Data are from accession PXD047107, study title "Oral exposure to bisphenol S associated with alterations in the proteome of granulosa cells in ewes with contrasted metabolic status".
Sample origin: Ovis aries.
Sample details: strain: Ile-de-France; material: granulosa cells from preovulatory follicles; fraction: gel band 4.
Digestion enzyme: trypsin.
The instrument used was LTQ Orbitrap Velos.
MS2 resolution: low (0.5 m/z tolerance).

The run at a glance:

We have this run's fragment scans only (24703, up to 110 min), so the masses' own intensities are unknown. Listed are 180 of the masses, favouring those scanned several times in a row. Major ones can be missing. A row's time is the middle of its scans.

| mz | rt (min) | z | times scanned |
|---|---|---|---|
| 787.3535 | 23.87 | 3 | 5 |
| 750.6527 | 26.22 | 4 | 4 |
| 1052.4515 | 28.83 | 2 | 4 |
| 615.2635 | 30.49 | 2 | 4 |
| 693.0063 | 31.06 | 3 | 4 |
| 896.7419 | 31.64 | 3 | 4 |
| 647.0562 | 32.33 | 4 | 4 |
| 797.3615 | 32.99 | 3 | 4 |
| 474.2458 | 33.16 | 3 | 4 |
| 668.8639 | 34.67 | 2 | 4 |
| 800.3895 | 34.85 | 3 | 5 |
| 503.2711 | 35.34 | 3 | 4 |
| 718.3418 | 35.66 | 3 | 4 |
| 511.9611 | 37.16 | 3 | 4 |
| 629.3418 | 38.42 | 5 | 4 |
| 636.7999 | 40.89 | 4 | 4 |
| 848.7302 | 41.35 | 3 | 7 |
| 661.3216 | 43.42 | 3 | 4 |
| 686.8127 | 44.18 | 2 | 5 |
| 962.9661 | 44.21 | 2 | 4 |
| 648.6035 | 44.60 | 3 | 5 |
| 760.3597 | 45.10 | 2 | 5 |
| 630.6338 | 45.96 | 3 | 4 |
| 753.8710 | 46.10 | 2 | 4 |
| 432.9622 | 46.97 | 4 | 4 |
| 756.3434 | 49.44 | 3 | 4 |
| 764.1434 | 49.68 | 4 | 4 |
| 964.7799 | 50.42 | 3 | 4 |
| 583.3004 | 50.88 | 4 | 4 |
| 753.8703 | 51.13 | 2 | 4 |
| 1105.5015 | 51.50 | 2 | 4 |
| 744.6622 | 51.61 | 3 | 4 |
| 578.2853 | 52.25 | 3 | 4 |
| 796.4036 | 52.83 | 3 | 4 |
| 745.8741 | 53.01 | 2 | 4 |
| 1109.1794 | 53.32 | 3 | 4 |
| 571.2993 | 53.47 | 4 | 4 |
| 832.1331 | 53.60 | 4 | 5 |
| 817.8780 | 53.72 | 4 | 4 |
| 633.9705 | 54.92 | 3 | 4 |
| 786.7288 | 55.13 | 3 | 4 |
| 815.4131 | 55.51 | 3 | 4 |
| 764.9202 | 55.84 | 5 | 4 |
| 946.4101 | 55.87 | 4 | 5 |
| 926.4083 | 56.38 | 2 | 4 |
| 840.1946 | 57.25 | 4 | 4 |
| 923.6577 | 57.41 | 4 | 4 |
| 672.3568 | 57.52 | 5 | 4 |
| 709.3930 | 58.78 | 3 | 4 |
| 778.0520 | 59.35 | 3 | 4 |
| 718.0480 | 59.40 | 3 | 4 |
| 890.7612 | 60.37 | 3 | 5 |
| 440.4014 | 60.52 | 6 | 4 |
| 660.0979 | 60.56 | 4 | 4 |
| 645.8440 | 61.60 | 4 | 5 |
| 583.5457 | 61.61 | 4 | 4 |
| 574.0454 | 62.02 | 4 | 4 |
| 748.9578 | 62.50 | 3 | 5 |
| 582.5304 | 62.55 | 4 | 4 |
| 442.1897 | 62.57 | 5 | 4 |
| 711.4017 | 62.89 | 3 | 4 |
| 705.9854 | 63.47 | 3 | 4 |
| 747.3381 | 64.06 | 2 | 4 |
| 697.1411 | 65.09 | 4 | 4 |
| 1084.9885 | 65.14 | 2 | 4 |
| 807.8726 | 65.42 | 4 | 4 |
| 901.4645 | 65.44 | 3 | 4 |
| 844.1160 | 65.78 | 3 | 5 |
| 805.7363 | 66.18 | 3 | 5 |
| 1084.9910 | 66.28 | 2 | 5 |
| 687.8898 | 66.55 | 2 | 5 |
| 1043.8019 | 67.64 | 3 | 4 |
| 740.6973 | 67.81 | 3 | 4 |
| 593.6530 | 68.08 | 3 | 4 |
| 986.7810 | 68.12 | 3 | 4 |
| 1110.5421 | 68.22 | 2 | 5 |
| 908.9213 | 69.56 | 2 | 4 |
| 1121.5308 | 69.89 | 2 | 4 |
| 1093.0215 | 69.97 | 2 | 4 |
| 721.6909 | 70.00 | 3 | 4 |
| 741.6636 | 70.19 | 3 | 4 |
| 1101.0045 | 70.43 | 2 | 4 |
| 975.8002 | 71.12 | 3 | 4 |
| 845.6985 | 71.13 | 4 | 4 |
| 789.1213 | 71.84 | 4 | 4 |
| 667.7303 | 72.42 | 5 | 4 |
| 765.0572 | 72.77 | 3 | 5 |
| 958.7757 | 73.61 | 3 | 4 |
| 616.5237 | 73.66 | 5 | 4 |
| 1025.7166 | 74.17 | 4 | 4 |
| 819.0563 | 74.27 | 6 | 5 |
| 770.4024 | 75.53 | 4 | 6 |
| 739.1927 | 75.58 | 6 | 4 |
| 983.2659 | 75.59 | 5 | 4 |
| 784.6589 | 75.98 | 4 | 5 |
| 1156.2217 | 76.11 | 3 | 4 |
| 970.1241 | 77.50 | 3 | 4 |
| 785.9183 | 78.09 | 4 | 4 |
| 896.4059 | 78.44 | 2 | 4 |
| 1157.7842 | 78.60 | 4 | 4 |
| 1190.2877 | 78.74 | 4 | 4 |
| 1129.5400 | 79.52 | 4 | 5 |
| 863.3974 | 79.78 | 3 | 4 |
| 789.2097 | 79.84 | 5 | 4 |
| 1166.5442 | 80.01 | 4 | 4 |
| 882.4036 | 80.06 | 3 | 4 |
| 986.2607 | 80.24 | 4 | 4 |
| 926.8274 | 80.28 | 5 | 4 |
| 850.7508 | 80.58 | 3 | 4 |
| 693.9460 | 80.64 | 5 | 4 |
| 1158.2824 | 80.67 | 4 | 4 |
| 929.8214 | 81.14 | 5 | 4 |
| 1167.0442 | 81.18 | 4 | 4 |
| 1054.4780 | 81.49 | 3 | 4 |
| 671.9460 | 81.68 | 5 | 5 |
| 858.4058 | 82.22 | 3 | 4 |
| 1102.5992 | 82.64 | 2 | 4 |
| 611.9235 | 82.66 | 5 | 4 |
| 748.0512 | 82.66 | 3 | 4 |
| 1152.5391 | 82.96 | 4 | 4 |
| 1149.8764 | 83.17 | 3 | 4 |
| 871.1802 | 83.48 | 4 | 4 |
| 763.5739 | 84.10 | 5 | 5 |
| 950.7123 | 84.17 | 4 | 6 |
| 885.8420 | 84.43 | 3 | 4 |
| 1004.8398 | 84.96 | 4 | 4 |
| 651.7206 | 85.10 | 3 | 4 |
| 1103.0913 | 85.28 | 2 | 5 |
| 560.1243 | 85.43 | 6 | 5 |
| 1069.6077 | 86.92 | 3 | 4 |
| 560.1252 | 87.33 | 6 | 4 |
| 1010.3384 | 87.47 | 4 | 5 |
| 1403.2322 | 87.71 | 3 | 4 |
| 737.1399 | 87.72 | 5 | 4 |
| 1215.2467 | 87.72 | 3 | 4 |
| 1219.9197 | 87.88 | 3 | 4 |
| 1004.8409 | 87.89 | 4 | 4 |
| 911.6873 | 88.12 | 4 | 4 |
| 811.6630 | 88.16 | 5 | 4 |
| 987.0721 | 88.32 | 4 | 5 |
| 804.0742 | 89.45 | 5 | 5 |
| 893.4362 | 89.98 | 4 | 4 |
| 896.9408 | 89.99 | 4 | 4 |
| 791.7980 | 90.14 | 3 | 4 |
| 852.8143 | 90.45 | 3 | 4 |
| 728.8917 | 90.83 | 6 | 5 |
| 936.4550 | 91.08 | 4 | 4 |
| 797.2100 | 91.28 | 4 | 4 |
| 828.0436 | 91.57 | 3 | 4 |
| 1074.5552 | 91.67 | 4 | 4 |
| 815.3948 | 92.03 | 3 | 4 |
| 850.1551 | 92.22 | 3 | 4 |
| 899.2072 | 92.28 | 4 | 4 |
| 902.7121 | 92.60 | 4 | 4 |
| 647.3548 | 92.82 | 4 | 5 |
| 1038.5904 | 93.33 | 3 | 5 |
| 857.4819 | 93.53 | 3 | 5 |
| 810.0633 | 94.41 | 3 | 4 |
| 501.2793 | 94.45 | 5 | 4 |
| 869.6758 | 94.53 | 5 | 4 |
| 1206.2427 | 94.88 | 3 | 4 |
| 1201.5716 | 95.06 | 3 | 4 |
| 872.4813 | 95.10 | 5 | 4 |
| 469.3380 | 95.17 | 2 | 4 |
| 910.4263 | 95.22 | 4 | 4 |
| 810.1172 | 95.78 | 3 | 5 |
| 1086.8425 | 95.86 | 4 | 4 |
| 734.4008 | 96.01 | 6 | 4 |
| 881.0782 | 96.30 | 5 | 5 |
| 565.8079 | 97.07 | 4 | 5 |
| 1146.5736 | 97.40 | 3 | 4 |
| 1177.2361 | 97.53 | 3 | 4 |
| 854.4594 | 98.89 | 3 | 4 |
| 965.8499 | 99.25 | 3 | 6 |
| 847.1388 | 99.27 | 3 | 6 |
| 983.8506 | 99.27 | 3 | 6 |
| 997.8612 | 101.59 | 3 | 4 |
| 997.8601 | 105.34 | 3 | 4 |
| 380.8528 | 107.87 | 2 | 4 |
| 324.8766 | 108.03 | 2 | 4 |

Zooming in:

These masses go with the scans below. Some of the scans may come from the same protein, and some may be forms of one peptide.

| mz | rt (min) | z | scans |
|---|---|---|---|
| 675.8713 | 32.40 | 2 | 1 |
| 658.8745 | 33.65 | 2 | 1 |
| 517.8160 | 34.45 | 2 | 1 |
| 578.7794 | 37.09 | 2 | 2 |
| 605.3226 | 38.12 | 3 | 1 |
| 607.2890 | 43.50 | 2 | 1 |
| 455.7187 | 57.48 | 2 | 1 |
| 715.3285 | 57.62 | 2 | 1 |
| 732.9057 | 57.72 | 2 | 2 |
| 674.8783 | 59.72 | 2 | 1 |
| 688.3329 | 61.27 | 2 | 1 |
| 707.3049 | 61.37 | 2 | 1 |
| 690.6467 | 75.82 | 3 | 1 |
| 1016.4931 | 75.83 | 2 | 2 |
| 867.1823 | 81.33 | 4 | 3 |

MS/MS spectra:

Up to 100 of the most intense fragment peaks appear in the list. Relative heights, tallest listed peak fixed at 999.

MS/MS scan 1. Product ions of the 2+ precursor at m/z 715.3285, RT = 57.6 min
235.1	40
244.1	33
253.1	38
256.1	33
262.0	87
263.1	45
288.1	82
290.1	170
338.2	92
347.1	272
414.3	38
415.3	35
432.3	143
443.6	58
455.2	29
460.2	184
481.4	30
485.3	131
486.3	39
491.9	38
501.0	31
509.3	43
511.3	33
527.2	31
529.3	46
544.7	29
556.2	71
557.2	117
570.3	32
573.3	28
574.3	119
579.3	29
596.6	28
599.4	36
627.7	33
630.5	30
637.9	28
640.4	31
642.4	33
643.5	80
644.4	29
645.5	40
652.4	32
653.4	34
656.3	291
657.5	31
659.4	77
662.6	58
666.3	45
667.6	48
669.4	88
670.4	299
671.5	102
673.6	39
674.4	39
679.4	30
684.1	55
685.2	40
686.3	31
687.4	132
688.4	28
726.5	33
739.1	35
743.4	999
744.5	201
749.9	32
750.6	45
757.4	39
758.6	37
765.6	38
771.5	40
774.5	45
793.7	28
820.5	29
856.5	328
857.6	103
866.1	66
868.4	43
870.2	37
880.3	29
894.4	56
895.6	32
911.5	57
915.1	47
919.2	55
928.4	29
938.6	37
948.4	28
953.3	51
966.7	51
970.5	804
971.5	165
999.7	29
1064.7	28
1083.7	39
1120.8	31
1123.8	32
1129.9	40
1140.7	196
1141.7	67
Candidate: C[+57.0215]EGINISGNFYR [0.99]
Explained peaks:
338.2  y2
485.3  y3
599.4  y4
656.3  y5
743.4  y6
856.5  y7
970.5  y8
1083.7  y9
1140.7  y10
290.1  b2
347.1  b3
460.2  b4
574.3  b5
687.4  b6
774.5  b7
557.2  b5-NH3
669.4  b6-H2O
757.4  b7-NH3
928.4  b9-NH3
262.0  a2
432.3  a4
486.3  y3 isotope
657.5  y5 isotope
688.4  b6 isotope
744.5  y6 isotope
857.6  y7 isotope
971.5  y8 isotope
1141.7  y10 isotope

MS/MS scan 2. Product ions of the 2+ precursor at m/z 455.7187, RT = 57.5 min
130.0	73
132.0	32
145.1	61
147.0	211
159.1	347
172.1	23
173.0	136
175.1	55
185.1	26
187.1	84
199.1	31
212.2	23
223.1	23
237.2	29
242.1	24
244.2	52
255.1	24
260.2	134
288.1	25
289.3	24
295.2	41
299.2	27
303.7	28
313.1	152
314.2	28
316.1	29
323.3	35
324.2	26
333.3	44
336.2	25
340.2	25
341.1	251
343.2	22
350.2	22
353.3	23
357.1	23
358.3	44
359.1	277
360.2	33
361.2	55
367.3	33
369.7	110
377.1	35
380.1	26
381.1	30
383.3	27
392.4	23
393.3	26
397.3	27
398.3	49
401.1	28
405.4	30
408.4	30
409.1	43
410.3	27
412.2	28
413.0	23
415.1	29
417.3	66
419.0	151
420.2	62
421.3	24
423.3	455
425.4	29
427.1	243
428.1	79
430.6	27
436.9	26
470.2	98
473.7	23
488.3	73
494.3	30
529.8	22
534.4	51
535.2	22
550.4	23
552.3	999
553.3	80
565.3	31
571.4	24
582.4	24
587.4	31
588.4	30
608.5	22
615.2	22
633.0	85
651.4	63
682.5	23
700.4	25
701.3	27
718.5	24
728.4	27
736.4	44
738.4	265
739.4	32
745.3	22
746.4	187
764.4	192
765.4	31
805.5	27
Candidate: DGWEYLK [0.99]
Explained peaks:
147.0  y1
260.2  y2
423.3  y3
552.3  y4
738.4  y5
369.7  y5++
173.0  b2
359.1  b3
488.3  b4
764.4  b6
341.1  b3-H2O
470.2  b4-H2O
746.4  b6-H2O
145.1  a2
159.1  immonium W
360.2  b3 isotope
553.3  y4 isotope
739.4  y5 isotope
765.4  b6 isotope

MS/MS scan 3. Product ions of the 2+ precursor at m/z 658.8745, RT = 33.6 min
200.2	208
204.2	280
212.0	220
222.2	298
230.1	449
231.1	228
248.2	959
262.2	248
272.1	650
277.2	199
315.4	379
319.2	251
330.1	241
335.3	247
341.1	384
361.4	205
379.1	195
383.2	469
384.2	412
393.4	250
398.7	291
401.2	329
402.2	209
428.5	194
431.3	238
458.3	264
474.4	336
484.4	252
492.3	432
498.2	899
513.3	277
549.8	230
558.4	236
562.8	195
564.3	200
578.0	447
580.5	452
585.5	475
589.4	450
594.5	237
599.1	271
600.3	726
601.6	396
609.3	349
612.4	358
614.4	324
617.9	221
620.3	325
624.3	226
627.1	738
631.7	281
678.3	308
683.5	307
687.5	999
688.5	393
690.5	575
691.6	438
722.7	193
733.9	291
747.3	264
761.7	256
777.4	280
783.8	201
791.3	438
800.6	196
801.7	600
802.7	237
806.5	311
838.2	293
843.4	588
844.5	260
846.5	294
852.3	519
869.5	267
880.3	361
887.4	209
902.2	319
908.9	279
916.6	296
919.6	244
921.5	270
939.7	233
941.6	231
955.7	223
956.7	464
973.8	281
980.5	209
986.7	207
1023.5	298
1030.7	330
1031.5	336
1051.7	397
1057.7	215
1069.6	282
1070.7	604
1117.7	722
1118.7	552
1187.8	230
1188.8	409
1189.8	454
Candidate: KASGPSVSELITK [0.99]
Explained peaks:
248.2  y2
361.4  y3
474.4  y4
690.5  y6
1030.7  y10
1117.7  y11
1188.8  y12
200.2  b2
843.4  b9
1069.6  b11
609.3  b7-H2O
844.5  b9 isotope
1118.7  y11 isotope

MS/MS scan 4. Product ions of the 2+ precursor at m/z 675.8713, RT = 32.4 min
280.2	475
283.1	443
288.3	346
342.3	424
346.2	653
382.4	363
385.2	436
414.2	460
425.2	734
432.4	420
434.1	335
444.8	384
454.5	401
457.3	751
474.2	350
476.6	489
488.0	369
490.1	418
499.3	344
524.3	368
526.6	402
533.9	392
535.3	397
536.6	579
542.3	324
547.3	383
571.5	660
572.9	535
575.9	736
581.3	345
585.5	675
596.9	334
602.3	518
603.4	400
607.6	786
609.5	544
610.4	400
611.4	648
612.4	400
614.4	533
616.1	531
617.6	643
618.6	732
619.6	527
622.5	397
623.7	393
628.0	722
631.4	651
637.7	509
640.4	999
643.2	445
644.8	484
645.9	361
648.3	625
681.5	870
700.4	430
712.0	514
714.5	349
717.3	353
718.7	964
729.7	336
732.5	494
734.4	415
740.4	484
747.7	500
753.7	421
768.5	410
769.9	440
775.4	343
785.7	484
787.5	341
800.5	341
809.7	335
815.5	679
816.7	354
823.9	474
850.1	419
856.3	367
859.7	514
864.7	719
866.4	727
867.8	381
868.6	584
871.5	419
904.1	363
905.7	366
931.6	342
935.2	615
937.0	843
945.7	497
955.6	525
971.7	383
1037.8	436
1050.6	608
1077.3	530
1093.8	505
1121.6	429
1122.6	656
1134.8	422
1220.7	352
Candidate: not identified

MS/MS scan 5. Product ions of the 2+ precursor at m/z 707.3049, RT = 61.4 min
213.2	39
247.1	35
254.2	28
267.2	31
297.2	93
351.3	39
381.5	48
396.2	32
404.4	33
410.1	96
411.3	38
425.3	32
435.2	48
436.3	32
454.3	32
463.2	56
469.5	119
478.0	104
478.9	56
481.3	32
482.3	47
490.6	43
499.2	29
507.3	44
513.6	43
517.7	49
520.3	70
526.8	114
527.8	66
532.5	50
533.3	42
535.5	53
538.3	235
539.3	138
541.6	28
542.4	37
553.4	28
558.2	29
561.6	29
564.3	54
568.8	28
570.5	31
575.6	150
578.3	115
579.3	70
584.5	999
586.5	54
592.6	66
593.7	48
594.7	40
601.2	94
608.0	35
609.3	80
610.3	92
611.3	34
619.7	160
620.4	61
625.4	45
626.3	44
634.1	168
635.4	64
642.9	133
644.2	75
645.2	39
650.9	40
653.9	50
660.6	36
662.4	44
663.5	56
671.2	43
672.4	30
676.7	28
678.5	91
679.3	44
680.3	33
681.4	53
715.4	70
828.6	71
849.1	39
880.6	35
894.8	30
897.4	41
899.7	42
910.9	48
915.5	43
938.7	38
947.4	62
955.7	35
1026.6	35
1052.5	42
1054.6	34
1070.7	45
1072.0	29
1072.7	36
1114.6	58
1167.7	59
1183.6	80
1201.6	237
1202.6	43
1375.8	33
Candidate: IVSAQSLAEDDVE with a calcium ion in place of two protons (+37.947 Da); the site is not settled [0.40]
Explained peaks:
247.1  y2
644.2  y5
715.4  y6
915.5  y8
1114.6  y10
1201.6  y11
213.2  b2
586.5  b6
899.7  b9
1052.5  b10
1167.7  b11
897.4  y8-H2O
1183.6  y11-H2O
481.3  b5-H2O
482.3  b5-NH3
681.4  b7-H2O
645.2  y5 isotope
1202.6  y11 isotope

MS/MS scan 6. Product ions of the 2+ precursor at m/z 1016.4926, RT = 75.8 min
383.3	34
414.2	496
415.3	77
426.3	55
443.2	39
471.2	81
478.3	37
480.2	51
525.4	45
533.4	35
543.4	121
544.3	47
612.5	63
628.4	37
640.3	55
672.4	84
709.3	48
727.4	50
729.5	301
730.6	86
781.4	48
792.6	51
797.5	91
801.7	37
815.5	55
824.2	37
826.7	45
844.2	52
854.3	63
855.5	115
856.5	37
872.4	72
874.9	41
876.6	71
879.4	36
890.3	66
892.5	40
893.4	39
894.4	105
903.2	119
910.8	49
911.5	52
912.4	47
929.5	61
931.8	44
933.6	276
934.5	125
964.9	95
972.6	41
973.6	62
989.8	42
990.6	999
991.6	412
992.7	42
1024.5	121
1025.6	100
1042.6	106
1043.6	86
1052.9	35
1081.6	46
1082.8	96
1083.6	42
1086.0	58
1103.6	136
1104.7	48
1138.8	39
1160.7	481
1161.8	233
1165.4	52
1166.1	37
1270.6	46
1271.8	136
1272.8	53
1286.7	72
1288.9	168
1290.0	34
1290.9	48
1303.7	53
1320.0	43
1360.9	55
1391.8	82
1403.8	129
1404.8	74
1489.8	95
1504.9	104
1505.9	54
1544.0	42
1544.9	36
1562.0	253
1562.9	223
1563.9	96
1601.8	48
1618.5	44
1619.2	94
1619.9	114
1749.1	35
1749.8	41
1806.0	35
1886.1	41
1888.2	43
Candidate: NIGWGTDQGIGGFGEEPGIK [0.99]
Explained peaks:
414.2  y4
543.4  y5
672.4  y6
729.5  y7
876.6  y8
933.6  y9
990.6  y10
1103.6  y11
1160.7  y12
1288.9  y13
1403.8  y14
1504.9  y15
1562.0  y16
903.2  y18++
471.2  b4
872.4  b8
929.5  b9
1042.6  b10
1303.7  b13
1360.9  b14
1489.8  b15
1886.1  b19
525.4  y5-H2O
972.6  y10-H2O
973.6  y10-NH3
1271.8  y13-NH3
612.5  b6-NH3
727.4  b7-NH3
855.5  b8-NH3
911.5  b9-H2O
1024.5  b10-H2O
1081.6  b11-H2O
1286.7  b13-NH3
1601.8  b16-NH3
415.3  y4 isotope
544.3  y5 isotope
730.6  y7 isotope
856.5  b8-NH3 isotope
934.5  y9 isotope
991.6  y10 isotope
1043.6  b10 isotope
1104.7  y11 isotope
1161.8  y12 isotope
1272.8  y13-NH3 isotope
1290.0  y13 isotope
1404.8  y14 isotope
1505.9  y15 isotope
1562.9  y16 isotope

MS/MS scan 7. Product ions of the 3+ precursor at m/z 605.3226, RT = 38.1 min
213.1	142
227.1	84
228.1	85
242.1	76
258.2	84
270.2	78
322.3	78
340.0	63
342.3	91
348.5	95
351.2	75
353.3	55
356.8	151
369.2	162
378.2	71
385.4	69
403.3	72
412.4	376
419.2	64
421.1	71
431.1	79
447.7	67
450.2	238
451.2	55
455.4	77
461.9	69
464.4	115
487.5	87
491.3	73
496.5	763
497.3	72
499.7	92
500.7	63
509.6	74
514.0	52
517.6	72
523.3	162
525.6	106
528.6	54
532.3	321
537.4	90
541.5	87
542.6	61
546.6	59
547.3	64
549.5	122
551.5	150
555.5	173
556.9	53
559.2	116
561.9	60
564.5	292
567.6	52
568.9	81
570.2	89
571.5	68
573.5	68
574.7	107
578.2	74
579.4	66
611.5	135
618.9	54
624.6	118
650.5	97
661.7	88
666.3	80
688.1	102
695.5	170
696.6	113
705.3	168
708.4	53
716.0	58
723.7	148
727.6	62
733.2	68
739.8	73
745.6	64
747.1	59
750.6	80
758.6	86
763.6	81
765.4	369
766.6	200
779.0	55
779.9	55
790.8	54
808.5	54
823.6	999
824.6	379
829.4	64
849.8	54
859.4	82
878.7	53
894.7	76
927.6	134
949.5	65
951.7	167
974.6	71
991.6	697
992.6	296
Candidate: LVRPGTAQPEDTVQFR [0.99]
Explained peaks:
322.3  y2
450.2  y3
549.5  y4
650.5  y5
765.4  y6
991.6  y8
496.5  y8++
723.7  y13++
213.1  b2
369.2  b3
523.3  b5
695.5  b7
348.5  b7++
823.6  b8
412.4  b8++
525.6  b10++
532.3  y4-NH3
624.6  b6 or b12-H2O++
451.2  y3 isotope
766.6  y6 isotope
824.6  b8 isotope
992.6  y8 isotope

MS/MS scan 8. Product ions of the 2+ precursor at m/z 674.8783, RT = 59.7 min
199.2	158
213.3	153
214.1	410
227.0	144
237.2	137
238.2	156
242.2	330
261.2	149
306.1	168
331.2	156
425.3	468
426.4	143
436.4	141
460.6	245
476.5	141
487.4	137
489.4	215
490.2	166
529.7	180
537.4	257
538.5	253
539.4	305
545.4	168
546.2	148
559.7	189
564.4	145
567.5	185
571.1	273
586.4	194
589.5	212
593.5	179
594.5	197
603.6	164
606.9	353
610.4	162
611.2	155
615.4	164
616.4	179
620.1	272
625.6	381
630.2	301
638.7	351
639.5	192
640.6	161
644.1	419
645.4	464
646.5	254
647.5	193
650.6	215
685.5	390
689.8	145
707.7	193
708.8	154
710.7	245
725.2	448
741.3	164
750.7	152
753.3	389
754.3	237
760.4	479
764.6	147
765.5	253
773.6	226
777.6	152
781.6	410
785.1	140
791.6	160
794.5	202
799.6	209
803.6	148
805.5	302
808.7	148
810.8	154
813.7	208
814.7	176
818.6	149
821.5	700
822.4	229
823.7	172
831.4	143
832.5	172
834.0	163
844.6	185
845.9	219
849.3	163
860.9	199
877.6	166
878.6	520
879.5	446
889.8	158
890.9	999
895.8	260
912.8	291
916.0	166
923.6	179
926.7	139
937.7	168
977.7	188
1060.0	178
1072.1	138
Candidate: none found

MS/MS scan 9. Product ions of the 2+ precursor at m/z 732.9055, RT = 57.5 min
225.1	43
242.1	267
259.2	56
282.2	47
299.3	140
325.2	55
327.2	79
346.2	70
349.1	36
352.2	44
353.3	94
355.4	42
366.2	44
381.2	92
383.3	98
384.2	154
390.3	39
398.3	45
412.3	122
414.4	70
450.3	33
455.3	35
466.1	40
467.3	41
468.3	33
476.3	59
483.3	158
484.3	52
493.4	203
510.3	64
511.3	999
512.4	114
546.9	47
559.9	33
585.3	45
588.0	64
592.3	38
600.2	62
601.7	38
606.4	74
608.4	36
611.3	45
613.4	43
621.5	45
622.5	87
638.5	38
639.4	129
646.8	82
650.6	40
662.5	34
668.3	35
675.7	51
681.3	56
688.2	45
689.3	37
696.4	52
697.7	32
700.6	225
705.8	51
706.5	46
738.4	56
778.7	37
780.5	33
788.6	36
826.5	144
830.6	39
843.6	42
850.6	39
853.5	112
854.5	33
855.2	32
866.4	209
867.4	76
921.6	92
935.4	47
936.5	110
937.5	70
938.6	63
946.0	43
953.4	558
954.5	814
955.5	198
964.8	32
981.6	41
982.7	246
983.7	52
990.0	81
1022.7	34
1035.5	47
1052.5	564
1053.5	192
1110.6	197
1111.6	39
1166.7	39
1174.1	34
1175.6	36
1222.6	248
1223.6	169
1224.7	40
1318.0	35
Candidate: AGIIQEDVQPPGLK [0.99]
Explained peaks:
414.4  y4
511.3  y5
639.4  y6
738.4  y7
853.5  y8
982.7  y9
1110.6  y10
242.1  b3
355.4  b4
483.3  b5
826.5  b8
954.5  b9
299.3  y3-H2O
493.4  y5-H2O
621.5  y6-H2O
936.5  b9-H2O
327.2  a4
455.3  a5
484.3  b5 isotope
512.4  y5 isotope
854.5  y8 isotope
955.5  b9 isotope
983.7  y9 isotope
1111.6  y10 isotope

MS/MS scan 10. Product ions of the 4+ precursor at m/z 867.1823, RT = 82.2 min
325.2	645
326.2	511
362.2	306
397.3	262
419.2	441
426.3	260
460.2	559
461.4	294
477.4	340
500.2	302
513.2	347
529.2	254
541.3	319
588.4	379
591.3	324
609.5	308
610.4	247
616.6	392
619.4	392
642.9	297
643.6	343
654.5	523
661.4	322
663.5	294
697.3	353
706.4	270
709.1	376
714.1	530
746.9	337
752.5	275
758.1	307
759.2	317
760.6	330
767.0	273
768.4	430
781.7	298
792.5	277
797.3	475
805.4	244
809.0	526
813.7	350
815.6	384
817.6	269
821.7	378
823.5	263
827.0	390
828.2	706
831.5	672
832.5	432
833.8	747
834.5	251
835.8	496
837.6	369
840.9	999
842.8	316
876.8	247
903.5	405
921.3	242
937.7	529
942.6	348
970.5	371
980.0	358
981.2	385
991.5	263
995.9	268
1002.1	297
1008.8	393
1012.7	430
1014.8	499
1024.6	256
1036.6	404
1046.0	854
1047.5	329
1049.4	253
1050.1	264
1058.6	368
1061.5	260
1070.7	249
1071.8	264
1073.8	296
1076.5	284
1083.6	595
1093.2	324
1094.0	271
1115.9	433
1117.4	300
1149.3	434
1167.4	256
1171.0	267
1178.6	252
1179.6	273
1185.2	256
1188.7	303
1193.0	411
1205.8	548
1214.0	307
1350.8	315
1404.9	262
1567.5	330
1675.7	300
Candidate: no reliable match

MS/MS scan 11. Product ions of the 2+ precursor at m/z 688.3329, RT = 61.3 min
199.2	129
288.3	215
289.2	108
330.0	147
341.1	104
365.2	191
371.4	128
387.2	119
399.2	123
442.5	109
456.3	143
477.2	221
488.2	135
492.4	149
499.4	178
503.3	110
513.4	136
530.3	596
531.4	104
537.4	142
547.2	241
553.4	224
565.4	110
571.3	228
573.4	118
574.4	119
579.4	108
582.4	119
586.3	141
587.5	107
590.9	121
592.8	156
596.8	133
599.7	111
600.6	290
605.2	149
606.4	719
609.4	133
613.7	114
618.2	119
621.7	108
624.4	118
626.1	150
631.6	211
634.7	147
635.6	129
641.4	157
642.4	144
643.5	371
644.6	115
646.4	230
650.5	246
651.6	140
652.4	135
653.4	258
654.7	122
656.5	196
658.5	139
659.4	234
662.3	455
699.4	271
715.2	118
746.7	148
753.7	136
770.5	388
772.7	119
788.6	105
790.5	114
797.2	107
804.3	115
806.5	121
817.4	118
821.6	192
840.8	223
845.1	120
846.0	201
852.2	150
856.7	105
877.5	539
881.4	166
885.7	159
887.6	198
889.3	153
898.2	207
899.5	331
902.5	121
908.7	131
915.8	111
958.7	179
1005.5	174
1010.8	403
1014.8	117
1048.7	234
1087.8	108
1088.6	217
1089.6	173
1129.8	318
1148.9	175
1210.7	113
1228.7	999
Candidate: IVSAQSLAEDDVE [0.99]
Explained peaks:
477.2  y4
606.4  y5
790.5  y7
877.5  y8
1005.5  y9
371.4  b4
499.4  b5
586.3  b6
699.4  b7
770.5  b8
899.5  b9
1129.8  b11
1228.7  b12
1210.7  b12-H2O

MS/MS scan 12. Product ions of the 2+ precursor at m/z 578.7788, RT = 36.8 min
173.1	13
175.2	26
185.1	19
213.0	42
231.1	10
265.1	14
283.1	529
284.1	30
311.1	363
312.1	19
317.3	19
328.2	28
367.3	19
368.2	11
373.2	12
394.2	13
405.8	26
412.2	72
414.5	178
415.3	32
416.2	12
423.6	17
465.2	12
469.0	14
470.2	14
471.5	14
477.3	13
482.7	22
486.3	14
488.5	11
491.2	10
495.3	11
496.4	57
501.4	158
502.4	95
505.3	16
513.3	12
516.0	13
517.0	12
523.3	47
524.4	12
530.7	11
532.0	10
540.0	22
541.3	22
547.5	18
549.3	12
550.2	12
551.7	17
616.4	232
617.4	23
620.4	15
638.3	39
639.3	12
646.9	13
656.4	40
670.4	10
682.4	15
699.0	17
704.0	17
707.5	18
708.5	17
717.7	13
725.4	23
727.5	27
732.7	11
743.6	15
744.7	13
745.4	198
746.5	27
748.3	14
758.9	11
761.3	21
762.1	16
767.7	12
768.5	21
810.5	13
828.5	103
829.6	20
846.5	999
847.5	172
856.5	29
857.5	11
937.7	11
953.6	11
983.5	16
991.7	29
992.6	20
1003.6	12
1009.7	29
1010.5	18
Candidate: FYTEDSPGLK [0.99]
Explained peaks:
414.5  y4
501.4  y5
616.4  y6
745.4  y7
846.5  y8
1009.7  y9
311.1  b2
412.2  b3
541.3  b4
656.4  b5
727.5  y7-H2O
828.5  y8-H2O
991.7  y9-H2O
523.3  b4-H2O
638.3  b5-H2O
725.4  b6-H2O
283.1  a2
415.3  y4 isotope
524.4  b4-H2O isotope
617.4  y6 isotope
639.3  b5-H2O isotope
746.5  y7 isotope
829.6  y8-H2O isotope
847.5  y8 isotope

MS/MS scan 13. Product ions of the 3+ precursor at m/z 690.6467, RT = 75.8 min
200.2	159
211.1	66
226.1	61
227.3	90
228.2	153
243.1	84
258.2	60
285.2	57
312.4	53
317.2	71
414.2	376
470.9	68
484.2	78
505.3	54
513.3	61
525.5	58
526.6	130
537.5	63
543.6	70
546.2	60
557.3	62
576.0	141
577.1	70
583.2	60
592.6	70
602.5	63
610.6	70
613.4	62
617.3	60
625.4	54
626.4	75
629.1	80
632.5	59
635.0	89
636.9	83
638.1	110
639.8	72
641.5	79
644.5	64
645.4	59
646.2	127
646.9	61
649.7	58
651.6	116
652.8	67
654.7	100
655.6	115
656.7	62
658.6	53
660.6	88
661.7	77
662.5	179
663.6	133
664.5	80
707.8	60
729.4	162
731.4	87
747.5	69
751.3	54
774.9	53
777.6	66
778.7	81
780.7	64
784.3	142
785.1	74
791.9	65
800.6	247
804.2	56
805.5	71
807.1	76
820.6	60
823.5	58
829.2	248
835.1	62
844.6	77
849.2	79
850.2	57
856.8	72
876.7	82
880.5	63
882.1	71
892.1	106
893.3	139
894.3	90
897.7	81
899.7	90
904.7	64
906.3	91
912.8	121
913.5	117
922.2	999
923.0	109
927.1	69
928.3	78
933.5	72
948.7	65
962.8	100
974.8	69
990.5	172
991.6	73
Against scan 6, the neutral mass is about 37.95 Da heavier. Shared peaks include that scan's y4, y7, y9 and y10. Moved by the same mass, divided by the ion's charge: that scan's y18++ to 922.2.
Candidate: NIGWGTDQGIGGFGEEPGIK plus a calcium ion in place of two protons (+37.947 Da), site not determined [0.90]
Explained peaks:
317.2  y3
414.2  y4
729.4  y7
933.5  y9
990.5  y10
800.6  y16++
922.2  y18++
228.2  b2
285.2  b3
829.2  b16++
906.3  b18++
962.8  b19++
243.1  y2-NH3
662.5  b13-H2O++
200.2  a2
893.3  y17++ or b8-NH3
991.6  y10 isotope

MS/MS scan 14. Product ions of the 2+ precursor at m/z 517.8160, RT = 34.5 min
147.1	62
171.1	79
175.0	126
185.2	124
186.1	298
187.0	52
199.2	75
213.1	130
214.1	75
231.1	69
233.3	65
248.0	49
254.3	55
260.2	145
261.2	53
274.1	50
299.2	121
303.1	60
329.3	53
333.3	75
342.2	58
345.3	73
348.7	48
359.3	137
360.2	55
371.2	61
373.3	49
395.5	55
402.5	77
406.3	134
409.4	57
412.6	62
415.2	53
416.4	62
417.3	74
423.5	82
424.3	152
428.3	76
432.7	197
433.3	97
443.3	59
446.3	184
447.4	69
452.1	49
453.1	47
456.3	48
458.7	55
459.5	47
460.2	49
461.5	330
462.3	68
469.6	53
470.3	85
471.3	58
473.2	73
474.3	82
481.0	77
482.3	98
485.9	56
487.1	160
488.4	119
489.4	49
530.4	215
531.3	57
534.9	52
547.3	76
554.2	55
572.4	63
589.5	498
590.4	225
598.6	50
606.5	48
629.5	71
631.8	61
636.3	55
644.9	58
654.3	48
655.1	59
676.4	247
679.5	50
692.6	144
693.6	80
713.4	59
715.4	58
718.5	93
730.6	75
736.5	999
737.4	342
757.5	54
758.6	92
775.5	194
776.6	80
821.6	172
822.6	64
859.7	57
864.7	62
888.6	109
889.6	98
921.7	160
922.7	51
Candidate: IGKFTEVLK [0.99]
Explained peaks:
147.1  y1
260.2  y2
359.3  y3
488.4  y4
589.5  y5
736.5  y6
921.7  y8
461.5  y8++
171.1  b2
299.2  b3
446.3  b4
676.4  b6
775.5  b7
888.6  b8
470.3  y4-H2O
572.4  y5-NH3
718.5  y6-H2O
428.3  b4-H2O
530.4  b5-NH3
757.5  b7-H2O
447.4  b4 isotope
489.4  y4 isotope
531.3  b5-NH3 isotope
590.4  y5 isotope
737.4  y6 isotope
776.6  b7 isotope
922.7  y8 isotope

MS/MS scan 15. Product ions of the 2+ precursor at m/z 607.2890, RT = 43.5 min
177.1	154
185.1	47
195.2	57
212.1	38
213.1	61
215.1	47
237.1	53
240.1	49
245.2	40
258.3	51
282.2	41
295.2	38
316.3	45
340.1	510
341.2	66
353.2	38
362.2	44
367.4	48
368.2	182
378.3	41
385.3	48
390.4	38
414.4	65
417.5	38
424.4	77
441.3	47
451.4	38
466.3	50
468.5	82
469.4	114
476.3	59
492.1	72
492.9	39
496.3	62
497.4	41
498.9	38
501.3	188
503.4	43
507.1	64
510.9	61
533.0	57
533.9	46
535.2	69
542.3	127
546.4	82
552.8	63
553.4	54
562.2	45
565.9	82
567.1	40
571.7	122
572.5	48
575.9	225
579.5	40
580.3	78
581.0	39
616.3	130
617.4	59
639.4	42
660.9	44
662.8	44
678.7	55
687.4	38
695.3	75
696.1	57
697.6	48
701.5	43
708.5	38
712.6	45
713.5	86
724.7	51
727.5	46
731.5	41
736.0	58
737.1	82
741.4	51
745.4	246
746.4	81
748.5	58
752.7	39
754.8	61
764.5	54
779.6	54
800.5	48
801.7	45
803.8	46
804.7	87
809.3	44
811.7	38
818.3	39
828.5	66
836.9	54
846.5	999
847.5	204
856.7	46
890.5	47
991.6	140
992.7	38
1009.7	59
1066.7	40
Relative to scan 12, the neutral mass is about 57.02 Da heavier. Recurring here: that scan's y4, y5, y6, y7 and y8. Shifted by that mass: scan 12's b2 to 368.2, b3 to 469.4.
Candidate: [+57.0215]-FYTEDSPGLK [0.60]
Explained peaks:
414.4  y4
501.3  y5
616.3  y6
745.4  y7
846.5  y8
368.2  b2
469.4  b3
727.5  y7-H2O
828.5  y8-H2O
991.6  y9-H2O
580.3  b4-H2O
695.3  b5-H2O
177.1  a1
340.1  a2
441.3  a3
617.4  y6 isotope
746.4  y7 isotope
847.5  y8 isotope
992.7  y9-H2O isotope

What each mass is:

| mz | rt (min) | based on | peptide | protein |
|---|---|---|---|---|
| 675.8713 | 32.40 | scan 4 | unknown | - |
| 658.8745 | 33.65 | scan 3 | KASGPSVSELITK | a variant or close relative of H1-1 |
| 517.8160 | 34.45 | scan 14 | IGKFTEVLK | Large ribosomal subunit protein uL13 (A0A6P3TW05) |
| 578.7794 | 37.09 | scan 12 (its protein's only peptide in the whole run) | FYTEDSPGLK | SEC61B (rests on one peptide) |
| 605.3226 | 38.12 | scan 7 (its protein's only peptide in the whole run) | LVRPGTAQPEDTVQFR | MRPL23 (rests on one peptide) |
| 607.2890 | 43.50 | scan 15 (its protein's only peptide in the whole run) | [+57.0215]-FYTEDSPGLK (uncertain) | SEC61B, if the peptide is right (rests on one peptide) |
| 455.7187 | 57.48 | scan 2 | DGWEYLK | MICOS13 |
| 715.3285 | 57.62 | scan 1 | C[+57.0215]EGINISGNFYR | Large ribosomal subunit protein uL13 (A0A6P3TW05) |
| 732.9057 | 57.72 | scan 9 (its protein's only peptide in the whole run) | AGIIQEDVQPPGLK | SMIM20 (rests on one peptide) |
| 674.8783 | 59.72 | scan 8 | unknown | - |
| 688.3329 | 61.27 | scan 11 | IVSAQSLAEDDVE | Uncharacterized protein (A0AC11DEM9) |
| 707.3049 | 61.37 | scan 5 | IVSAQSLAEDDVE, carrying a calcium ion in place of two protons (+37.947 Da) at an undetermined site (only a guess) | Uncharacterized protein (A0AC11DEM9), if the peptide is right |
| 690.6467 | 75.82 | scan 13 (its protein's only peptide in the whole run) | NIGWGTDQGIGGFGEEPGIK with a calcium ion in place of two protons (+37.947 Da) (unlocalised) | IER3IP1 (rests on one peptide) |
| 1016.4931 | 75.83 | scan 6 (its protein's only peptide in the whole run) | NIGWGTDQGIGGFGEEPGIK | IER3IP1 (rests on one peptide) |
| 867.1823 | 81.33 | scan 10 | unknown | - |

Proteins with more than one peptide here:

- Scans 1 and 14: 2 peptides of Large ribosomal subunit protein uL13 (JEQ12_005552, A0A6P3TW05). These scans cover residues 38-49 and 189-197 of its 203 residues.